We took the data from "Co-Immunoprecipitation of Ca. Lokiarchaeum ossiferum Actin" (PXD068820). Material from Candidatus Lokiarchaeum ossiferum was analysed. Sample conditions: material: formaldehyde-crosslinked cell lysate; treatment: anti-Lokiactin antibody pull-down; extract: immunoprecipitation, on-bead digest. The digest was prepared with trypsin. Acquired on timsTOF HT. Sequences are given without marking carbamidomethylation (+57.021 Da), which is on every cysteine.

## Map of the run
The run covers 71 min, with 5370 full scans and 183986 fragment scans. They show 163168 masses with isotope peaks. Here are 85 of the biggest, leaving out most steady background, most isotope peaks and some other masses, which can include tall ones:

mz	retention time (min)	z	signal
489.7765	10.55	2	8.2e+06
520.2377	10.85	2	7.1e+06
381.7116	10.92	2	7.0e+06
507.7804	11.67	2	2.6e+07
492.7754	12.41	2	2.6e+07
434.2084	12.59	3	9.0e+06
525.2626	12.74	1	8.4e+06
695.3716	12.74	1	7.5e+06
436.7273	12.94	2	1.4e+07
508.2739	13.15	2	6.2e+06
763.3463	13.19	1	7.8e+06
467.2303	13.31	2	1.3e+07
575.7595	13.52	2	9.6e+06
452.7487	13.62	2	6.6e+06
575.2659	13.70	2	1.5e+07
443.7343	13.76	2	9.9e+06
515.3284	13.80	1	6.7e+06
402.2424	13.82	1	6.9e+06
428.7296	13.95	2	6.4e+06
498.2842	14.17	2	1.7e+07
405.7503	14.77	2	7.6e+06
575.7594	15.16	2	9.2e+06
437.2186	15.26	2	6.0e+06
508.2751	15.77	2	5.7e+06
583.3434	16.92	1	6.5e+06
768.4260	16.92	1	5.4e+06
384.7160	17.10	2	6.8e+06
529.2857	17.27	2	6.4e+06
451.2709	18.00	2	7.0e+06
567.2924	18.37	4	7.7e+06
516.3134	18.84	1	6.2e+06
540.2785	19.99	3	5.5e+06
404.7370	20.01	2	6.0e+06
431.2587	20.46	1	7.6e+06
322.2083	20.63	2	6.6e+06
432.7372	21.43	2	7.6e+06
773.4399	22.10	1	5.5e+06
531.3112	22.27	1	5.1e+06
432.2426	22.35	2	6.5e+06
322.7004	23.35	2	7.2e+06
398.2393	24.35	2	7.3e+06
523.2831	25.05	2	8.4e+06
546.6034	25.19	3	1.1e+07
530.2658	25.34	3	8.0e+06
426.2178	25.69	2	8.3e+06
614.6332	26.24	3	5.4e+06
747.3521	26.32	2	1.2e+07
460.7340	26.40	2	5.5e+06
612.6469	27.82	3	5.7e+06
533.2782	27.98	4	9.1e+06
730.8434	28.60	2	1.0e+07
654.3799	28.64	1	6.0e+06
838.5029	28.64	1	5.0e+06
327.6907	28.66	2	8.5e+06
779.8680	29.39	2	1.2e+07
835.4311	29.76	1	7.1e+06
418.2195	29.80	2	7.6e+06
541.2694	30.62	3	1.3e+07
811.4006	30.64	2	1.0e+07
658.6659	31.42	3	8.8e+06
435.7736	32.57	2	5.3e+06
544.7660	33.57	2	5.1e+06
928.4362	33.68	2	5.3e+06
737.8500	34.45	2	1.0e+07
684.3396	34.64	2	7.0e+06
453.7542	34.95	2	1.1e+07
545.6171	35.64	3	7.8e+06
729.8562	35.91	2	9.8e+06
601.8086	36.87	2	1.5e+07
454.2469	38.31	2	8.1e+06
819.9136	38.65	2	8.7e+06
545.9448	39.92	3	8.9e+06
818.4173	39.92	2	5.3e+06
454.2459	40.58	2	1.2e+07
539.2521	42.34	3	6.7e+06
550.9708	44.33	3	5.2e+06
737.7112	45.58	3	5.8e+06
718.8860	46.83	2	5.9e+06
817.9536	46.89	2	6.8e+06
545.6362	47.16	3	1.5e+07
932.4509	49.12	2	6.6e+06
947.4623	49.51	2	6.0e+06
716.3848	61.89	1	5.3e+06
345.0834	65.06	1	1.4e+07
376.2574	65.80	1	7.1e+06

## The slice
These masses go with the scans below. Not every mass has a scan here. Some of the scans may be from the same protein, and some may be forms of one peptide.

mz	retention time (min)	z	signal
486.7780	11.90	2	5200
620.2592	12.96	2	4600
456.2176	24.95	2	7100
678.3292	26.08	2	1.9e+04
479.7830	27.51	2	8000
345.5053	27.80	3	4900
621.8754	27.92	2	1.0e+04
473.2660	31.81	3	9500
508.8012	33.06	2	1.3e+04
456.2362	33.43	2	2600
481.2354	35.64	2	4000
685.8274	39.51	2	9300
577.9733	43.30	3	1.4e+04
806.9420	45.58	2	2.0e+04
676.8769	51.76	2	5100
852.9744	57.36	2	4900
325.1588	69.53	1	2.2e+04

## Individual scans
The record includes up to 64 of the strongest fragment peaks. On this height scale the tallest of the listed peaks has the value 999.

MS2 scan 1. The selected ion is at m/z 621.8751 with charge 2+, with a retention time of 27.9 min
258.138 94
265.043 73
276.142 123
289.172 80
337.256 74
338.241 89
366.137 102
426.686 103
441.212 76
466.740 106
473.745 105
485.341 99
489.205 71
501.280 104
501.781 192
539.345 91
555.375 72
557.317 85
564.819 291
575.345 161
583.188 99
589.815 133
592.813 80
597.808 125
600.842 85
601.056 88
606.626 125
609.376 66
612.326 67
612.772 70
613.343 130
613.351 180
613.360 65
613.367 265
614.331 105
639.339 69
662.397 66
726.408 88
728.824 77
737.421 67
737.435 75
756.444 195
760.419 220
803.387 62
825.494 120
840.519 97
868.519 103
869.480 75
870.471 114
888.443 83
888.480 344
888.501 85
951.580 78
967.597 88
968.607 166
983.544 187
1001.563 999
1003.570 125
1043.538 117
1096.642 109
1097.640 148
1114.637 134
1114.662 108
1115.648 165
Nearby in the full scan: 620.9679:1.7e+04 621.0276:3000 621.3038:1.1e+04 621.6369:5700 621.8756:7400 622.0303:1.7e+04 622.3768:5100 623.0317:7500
Candidate: KIIQANSLVEK, 0.99
Explained peaks:
337.256	b3-H2O+
338.241	b3-NH3+
501.280	y9++
575.345	y5+
613.360	parent-NH3++
737.435	b7-H2O+
760.419	y7+
868.519	b8+
870.471	y8-H2O+
888.480	y8+
967.597	b9+
983.544	y9-H2O+
1001.563	y9+
1096.642	b10+
1097.640	y10-NH3+
1114.637	y10+
1115.648	y10+ iso1

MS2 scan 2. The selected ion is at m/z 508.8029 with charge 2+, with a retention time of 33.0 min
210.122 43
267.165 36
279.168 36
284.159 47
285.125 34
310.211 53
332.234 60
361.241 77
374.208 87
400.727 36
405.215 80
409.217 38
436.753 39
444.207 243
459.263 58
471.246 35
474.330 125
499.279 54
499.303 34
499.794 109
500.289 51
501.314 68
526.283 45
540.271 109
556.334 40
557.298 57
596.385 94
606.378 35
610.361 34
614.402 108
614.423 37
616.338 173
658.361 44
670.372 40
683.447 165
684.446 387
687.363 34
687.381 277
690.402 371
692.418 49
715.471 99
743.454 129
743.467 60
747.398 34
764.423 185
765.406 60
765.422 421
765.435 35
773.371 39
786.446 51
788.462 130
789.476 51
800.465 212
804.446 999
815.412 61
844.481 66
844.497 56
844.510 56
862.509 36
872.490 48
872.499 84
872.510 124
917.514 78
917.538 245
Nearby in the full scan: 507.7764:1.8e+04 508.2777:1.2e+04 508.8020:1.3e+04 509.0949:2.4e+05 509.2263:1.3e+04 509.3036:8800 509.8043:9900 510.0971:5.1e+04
Candidate: VLNSEILTK, 0.98
Explained peaks:
361.241	y3+
444.207	internal LNSE
459.263	y8++
474.330	y4+
499.794	parent-H2O++
500.289	parent-NH3++
690.402	y6+
786.446	y7-H2O+
804.446	y7+
917.538	y8+

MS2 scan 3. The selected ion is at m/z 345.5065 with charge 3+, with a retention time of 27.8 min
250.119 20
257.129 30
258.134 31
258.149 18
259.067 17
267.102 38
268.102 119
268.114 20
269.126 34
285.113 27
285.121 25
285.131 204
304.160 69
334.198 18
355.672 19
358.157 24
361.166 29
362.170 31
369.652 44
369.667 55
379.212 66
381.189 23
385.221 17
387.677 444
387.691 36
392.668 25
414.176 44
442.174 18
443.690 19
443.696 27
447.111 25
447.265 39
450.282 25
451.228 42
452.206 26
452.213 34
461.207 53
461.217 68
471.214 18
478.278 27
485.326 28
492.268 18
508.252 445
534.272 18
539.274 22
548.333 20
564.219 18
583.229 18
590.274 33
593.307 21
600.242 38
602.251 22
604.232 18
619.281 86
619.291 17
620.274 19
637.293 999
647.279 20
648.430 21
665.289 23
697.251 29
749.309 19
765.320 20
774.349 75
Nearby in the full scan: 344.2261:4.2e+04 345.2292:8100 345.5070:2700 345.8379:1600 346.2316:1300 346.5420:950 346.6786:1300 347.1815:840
Candidate: LFHEGFER, 0.99
Explained peaks:
285.131	internal FH
304.160	y2+
387.677	y6++
414.176	internal FHE
451.228	y3+
452.206	y7-H2O++
461.217	y7++
508.252	y4+
619.281	y5-H2O+
620.274	y5-NH3+
637.293	y5+
774.349	y6+

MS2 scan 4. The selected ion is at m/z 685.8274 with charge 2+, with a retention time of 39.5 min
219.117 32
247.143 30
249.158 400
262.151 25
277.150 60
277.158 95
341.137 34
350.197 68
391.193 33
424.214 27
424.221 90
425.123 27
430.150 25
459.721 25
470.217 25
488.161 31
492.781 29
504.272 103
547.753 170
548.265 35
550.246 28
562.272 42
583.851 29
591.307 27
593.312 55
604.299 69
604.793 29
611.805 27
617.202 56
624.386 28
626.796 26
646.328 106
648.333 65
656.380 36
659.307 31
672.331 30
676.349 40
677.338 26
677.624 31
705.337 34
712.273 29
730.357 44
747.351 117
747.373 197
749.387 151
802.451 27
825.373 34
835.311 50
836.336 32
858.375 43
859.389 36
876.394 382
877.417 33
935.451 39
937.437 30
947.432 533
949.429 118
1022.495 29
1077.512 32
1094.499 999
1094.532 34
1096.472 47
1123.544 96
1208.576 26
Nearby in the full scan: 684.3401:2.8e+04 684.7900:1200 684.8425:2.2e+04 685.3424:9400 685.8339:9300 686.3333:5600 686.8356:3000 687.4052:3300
Candidate: YIFAENEDELK, 0.99
Explained peaks:
249.158	a2+
277.158	b2+
424.221	b3+
488.161	internal ENED
547.753	y9++
604.299	y10++
747.351	y6+
858.375	y7-H2O+
876.394	y7+
947.432	y8+
1094.499	y9+

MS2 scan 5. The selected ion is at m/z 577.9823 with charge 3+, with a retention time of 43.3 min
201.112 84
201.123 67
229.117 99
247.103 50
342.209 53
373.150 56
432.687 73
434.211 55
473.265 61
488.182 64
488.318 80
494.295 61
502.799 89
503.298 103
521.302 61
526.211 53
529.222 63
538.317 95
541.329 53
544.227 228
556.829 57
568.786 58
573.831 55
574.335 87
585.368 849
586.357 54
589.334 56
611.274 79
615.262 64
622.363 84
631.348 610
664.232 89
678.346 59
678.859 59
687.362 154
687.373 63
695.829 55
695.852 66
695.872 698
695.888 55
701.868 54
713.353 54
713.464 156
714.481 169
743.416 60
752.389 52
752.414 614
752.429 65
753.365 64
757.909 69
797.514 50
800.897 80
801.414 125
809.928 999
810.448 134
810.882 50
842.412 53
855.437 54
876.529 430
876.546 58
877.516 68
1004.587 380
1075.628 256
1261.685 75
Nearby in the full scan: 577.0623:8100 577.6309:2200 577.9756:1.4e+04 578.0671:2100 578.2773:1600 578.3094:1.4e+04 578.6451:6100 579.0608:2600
Candidate: IDLEDAAQYKPTVIR, 0.99
Explained peaks:
201.123	a2+
229.117	b2+
342.209	b3+
488.318	y4+
502.799	y8++
503.298	y8++ iso1
538.317	y9++
573.831	y10++
585.368	y5+
631.348	y11++
687.362	y12-NH3++
695.872	y12++
713.464	y6+
743.416	y13-H2O++
752.414	y13++
801.414	y14-NH3++
809.928	y14++
876.529	y7+
1004.587	y8+
1075.628	y9+
1261.685	y11+

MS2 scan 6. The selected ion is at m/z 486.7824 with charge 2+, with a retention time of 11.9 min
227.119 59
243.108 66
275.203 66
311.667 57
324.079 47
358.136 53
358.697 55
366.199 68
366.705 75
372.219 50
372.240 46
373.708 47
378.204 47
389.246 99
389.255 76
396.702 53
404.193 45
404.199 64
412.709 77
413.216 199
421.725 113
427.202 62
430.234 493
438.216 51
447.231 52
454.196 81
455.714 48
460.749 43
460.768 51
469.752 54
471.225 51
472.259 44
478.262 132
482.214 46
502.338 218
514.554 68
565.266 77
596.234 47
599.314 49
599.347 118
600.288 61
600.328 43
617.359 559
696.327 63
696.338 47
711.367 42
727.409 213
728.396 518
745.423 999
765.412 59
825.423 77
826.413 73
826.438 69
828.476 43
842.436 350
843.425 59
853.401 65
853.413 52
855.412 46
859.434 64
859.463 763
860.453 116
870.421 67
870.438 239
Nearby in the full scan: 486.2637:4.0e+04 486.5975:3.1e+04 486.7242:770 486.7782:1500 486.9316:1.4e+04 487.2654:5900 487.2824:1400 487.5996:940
Candidate: LNQDINKK, 0.99
Explained peaks:
243.108	internal NQ
275.203	y2+
358.136	internal NQD
372.219	y3-NH3+
389.255	y3+
421.725	y7-NH3++
430.234	y7++
454.196	b4-NH3+
471.225	b4+
478.262	parent-NH3++
502.338	y4+
599.347	y5-H2O+
600.328	y5-NH3+
617.359	y5+
727.409	y6-H2O+
728.396	y6-NH3+
745.423	y6+
826.438	b7+
842.436	y7-NH3+
859.463	y7+

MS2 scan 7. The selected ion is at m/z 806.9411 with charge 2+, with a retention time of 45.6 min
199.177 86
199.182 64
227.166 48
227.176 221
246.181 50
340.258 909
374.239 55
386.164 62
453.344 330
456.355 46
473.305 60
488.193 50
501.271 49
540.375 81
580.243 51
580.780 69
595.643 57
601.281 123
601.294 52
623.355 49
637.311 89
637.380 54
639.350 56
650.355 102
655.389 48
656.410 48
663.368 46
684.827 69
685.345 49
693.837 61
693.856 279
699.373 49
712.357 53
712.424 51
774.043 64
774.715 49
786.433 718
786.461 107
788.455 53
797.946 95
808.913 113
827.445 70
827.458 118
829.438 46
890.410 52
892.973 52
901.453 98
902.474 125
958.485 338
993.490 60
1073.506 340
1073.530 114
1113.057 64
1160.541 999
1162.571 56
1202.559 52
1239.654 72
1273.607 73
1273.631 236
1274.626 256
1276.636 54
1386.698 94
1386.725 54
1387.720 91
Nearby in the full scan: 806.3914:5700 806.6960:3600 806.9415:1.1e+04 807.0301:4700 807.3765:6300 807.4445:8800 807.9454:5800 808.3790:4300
Candidate: IILISDGDPTDVQVK, 0.99
Explained peaks:
199.182	a2+
227.176	b2+
246.181	y2+
340.258	b3+
374.239	y3+
453.344	b4+
473.305	y4+
540.375	b5+
580.780	y11++
637.311	y12++
637.380	b6-H2O+
685.345	y13-NH3++
693.856	y13++
712.424	b7+
786.433	y7+
797.946	parent-H2O++
827.445	b8+
901.453	y8+
958.485	y9+
1073.506	y10+
1160.541	y11+
1239.654	b12+
1273.631	y12+
1274.626	y12+ iso1
1386.698	y13+

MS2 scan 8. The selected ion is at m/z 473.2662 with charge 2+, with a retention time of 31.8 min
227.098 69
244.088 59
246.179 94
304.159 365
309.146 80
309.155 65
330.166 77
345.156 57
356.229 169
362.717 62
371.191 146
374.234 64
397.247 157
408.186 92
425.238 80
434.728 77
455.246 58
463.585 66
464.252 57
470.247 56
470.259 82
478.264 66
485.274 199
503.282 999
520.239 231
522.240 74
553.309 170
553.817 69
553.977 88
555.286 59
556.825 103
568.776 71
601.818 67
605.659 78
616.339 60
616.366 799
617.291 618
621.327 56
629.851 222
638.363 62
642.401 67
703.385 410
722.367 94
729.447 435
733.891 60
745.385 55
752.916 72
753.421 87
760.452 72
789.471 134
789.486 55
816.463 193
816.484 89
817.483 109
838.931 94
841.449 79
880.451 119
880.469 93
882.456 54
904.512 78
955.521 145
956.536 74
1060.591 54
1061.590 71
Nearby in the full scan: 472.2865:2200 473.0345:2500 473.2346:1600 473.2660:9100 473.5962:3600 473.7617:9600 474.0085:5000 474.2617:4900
Candidate: ESLIEQVK, 0.95
Explained peaks:
246.179	y2+
330.166	b3+
356.229	y6-H2O++
371.191	internal IEQ
374.234	y3+
425.238	b4-H2O+
470.259	internal IEQV
485.274	y4-H2O+
503.282	y4+
616.366	y5+
729.447	y6+
816.484	y7+
Likely also present: SKGDVFFRPIKPTDER, charge 4, m/z 473.76; its peaks: y2+ 304.159, y4+ 520.239, y5+ 617.291, y6+ 745.385, y8+ 955.521

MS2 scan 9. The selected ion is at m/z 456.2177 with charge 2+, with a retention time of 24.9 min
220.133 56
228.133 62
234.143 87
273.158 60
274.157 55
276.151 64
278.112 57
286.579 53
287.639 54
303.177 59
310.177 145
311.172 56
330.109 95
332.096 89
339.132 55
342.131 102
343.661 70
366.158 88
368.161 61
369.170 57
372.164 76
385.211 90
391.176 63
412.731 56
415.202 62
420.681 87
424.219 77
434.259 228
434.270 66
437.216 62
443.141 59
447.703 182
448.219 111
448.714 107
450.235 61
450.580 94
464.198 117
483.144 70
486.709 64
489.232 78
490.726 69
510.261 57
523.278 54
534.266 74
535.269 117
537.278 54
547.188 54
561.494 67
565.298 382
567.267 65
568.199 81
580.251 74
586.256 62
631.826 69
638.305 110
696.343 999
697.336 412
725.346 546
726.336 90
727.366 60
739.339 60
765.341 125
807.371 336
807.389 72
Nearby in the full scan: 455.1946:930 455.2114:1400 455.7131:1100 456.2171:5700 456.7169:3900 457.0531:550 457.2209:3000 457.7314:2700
Candidate: SQMMSISK, 0.85
Explained peaks:
234.143	y2+
330.109	b3-NH3+
434.259	y4+
447.703	parent-NH3++
565.298	y5+
696.343	y6+
765.341	b7+
807.371	y7-NH3+

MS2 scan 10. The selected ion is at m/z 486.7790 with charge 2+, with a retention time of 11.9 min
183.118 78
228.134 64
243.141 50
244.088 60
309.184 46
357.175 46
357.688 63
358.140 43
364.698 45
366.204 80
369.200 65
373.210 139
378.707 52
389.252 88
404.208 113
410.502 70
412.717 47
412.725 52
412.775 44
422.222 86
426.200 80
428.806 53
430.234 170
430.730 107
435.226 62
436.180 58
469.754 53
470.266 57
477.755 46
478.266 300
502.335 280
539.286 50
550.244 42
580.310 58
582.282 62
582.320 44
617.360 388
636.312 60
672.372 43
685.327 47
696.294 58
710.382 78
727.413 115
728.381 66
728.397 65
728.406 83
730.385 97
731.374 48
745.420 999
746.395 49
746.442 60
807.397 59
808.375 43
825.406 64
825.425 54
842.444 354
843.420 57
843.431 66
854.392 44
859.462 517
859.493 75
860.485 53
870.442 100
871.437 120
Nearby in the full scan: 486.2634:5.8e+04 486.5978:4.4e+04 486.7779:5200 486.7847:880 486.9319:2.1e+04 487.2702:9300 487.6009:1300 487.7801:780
Same precursor as scan 6 and at about the same time. Shared peaks include scan 6's y3+, y4+, y5+, y6+, y7+ and y7++.
Candidate: LNQDINKK, 0.99
Explained peaks:
228.134	b2+
309.184	y5++
357.175	internal QDI
364.698	y6-NH3++
373.210	y6++
389.252	y3+
430.234	y7++
478.266	parent-NH3++
502.335	y4+
617.360	y5+
727.413	y6-H2O+
728.397	y6-NH3+
745.420	y6+
859.462	y7+

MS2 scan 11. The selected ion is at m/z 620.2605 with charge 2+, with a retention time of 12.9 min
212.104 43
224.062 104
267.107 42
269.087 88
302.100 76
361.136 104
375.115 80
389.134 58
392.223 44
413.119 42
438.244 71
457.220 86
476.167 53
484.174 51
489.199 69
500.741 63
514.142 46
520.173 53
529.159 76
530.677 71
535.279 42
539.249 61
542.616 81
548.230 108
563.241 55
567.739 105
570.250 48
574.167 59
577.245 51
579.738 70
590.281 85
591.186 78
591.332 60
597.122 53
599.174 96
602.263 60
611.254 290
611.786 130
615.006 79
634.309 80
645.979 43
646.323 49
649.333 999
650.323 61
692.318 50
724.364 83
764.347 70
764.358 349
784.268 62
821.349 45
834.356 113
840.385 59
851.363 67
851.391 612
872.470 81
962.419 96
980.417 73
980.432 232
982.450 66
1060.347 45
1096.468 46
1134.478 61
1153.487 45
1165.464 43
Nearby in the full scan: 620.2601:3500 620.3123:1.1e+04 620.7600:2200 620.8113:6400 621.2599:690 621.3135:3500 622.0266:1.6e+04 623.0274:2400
Candidate: SGDESDPNYQK, 0.99
Explained peaks:
212.104	internal PN
302.100	internal GDE
361.136	a4+
389.134	b4+
476.167	b5+
548.230	y9++
567.739	y10-H2O++
591.186	b6+
611.254	parent-H2O++
649.333	y5+
764.358	y6+
784.268	b8-H2O+
834.356	y7-NH3+
851.391	y7+
962.419	y8-H2O+
980.432	y8+
1134.478	y10-H2O+

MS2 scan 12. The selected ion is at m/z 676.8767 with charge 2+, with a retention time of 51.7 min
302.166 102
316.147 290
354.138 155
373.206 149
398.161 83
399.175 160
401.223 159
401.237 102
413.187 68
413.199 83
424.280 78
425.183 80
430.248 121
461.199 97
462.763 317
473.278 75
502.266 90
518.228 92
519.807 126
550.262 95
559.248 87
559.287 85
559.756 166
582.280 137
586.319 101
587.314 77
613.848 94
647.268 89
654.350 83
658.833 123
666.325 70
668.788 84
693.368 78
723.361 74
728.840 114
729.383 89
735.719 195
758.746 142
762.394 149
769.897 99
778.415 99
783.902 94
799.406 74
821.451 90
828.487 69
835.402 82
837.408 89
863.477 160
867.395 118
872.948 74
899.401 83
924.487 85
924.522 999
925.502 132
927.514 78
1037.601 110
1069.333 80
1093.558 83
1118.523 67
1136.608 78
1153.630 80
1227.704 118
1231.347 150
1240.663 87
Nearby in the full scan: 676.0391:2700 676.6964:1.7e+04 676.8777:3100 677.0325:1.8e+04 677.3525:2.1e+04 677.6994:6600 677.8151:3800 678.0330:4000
Candidate: ISDLPLQYYIK, 0.90
Explained peaks:
316.147	b3+
462.763	y7++
502.266	internal PLQY
586.319	y4+
778.415	internal PLQYYI
924.522	y7+
1037.601	y8+
1093.558	b9+

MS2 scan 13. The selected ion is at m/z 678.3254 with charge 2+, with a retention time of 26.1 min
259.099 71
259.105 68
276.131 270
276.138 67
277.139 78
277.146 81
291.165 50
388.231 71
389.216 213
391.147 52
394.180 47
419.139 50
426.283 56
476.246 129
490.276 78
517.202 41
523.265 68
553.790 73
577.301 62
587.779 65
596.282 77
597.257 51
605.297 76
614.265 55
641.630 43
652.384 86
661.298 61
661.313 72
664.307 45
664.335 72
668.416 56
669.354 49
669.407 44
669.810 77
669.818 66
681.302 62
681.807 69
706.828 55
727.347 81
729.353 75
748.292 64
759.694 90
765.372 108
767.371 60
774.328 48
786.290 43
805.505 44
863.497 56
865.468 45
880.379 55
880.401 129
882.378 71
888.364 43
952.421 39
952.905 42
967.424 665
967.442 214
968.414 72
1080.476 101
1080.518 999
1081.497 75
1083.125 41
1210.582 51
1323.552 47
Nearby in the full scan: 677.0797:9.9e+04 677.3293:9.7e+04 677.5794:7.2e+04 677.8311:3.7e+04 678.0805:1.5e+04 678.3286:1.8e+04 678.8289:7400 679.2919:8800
Candidate: FQISDTSSAQSGK, 0.99
Explained peaks:
259.105	b2-NH3+
276.131	b2+
291.165	y3+
389.216	b3+
391.147	internal SDTS
476.246	b4+
577.301	y6+
596.282	y12-NH3++
664.335	y7+
669.810	parent-NH3++
765.372	y8+
880.401	y9+
967.424	y10+
1080.518	y11+

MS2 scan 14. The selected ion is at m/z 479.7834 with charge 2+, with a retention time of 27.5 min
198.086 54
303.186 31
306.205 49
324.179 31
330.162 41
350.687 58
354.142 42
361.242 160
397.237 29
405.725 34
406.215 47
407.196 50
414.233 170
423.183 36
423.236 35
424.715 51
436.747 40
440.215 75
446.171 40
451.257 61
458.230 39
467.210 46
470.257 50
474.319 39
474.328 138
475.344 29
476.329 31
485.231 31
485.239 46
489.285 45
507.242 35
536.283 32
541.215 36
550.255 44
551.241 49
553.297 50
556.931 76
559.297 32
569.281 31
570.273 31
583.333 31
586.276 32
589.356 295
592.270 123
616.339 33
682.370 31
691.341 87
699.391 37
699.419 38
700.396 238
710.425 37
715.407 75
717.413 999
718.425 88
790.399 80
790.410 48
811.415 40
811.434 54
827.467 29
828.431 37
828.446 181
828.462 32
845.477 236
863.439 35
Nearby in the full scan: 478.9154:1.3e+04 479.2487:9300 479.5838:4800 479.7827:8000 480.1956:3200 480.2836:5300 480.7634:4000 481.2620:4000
Candidate: IQQDITIK, 0.99
Explained peaks:
361.242	y3+
414.233	y7-H2O++
423.236	y7++
474.328	y4+
485.239	b4+
589.356	y5+
699.391	y6-H2O+
700.396	y6-NH3+
717.413	y6+
827.467	y7-H2O+
828.446	y7-NH3+
845.477	y7+

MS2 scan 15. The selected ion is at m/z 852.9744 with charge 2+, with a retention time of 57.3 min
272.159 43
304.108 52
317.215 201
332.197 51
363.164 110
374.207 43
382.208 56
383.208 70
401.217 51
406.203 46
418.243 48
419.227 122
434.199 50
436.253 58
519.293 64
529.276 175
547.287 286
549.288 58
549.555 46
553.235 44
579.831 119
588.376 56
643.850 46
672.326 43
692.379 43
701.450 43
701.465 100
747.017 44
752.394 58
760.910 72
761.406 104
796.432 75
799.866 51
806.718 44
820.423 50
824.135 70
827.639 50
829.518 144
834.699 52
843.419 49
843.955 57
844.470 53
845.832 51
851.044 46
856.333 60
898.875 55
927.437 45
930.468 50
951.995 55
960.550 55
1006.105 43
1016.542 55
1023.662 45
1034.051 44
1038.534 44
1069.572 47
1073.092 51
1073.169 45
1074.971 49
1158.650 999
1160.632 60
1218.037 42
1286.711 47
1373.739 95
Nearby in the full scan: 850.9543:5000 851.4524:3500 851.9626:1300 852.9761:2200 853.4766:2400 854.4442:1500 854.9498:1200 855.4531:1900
Candidate: IAFSQPTMQLTGILGK, 0.99
Explained peaks:
272.159	internal LTG
317.215	y3+
332.197	b3+
363.164	internal FSQ
401.217	b4-H2O+
419.227	b4+
434.199	internal AFSQ
519.293	a5+
529.276	b5-H2O+
547.287	b5+
579.831	y11++
588.376	y6+
643.850	y12++
701.450	y7+
752.394	y14-NH3++
760.910	y14++
761.406	y14++ iso1
796.432	y15++
829.518	y8+
843.955	parent-H2O++
844.470	parent-NH3++
960.550	y9+
1158.650	y11+
1286.711	y12+
1373.739	y13+

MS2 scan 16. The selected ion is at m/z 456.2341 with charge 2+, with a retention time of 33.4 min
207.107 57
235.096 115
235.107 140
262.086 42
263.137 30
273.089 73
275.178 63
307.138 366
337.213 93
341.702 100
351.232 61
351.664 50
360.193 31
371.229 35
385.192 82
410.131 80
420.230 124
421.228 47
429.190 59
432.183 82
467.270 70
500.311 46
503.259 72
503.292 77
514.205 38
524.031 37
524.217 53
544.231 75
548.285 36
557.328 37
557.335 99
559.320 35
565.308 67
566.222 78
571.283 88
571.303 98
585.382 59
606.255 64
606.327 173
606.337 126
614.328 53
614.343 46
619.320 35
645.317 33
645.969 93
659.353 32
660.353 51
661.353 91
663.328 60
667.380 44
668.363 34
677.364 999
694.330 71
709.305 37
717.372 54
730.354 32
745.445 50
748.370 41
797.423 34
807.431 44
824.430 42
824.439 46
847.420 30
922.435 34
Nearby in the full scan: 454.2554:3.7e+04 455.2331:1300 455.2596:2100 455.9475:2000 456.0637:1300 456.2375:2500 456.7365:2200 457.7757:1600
Candidate: SFASVICK, 0.99
Explained peaks:
235.107	b2+
307.138	y2+
371.229	internal ASVI
420.230	y3+
606.327	y5+
659.353	y6-H2O+
677.364	y6+
824.430	y7+

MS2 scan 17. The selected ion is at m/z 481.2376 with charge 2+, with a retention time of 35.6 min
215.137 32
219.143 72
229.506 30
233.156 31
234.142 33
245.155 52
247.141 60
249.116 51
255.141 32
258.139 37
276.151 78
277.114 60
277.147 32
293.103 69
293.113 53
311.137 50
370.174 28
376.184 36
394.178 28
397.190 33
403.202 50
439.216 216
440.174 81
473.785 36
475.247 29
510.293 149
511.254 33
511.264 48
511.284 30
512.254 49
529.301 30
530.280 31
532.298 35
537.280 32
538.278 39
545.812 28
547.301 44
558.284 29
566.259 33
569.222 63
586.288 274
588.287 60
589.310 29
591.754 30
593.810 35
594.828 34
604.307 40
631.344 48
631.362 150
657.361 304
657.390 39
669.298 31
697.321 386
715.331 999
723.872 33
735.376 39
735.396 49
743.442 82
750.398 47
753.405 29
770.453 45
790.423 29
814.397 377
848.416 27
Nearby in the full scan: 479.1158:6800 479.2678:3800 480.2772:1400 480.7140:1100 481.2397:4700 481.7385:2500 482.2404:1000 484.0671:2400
Candidate: FVEFYEK, 0.99
Explained peaks:
247.141	b2+
258.139	y2-H2O+
276.151	y2+
277.114	internal EF
293.113	internal YE
311.137	internal FY
376.184	b3+
439.216	y3+
569.222	internal EFYE
586.288	y4+
697.321	y5-H2O+
715.331	y5+
814.397	y6+

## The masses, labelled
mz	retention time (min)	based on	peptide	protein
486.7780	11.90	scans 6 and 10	LNQDINKK	VWFA domain-containing protein (A0ABY6HUH9)
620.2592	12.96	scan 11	SGDESDPNYQK	VWFA domain-containing protein (A0ABY6HUH9)
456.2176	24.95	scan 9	SQMMSISK	Uncharacterized protein (A0ABY6I074)
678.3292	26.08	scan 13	FQISDTSSAQSGK	Carboxypeptidase regulatory-like domain-containing protein (A0ABY6HP01)
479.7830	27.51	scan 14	IQQDITIK	VWFA domain-containing protein (A0ABY6HUH9)
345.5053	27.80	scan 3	LFHEGFER	Carboxypeptidase regulatory-like domain-containing protein (A0ABY6HP01)
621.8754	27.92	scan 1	KIIQANSLVEK	Uncharacterized protein (A0ABY6I074)
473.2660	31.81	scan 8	ESLIEQVK	VWFA domain-containing protein (A0ABY6HUH9)
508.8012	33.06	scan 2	VLNSEILTK	Uncharacterized protein (A0ABY6I074)
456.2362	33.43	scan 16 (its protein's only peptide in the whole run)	SFASVICK	Nudix hydrolase domain-containing protein (A0ABY6HTV2) (rests on one peptide)
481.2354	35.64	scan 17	FVEFYEK	Uncharacterized protein (A0ABY6I074)
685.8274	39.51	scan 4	YIFAENEDELK	VWFA domain-containing protein (A0ABY6HUH9)
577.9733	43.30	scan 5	IDLEDAAQYKPTVIR	VWFA domain-containing protein (A0ABY6HUH9)
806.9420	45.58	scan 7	IILISDGDPTDVQVK	VWFA domain-containing protein (A0ABY6HUH9)
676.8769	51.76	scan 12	ISDLPLQYYIK	Uncharacterized protein (A0ABY6I074)
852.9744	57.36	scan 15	IAFSQPTMQLTGILGK	VWFA domain-containing protein (A0ABY6HUH9)
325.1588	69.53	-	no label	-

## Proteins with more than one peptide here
- Scans 1, 2, 9, 12 and 17: 5 peptides of Uncharacterized protein (NEF87_004807, A0ABY6I074). These scans cover residues 146-154, 186-192, 219-229, 247-254 and 297-307 of its 324 residues.
- Scans 3 and 13: 2 peptides of Carboxypeptidase regulatory-like domain-containing protein (NEF87_001536, A0ABY6HP01). These scans cover residues 194-201 and 658-670 of its 2289 residues.
- Scans 4, 5, 6, 7, 8, 10, 11, 14 and 15: 8 peptides of VWFA domain-containing protein (NEF87_002797, A0ABY6HUH9). These scans cover residues 64-71, 146-171, 211-221, 234-264, 325-332 and 342-349 of its 384 residues.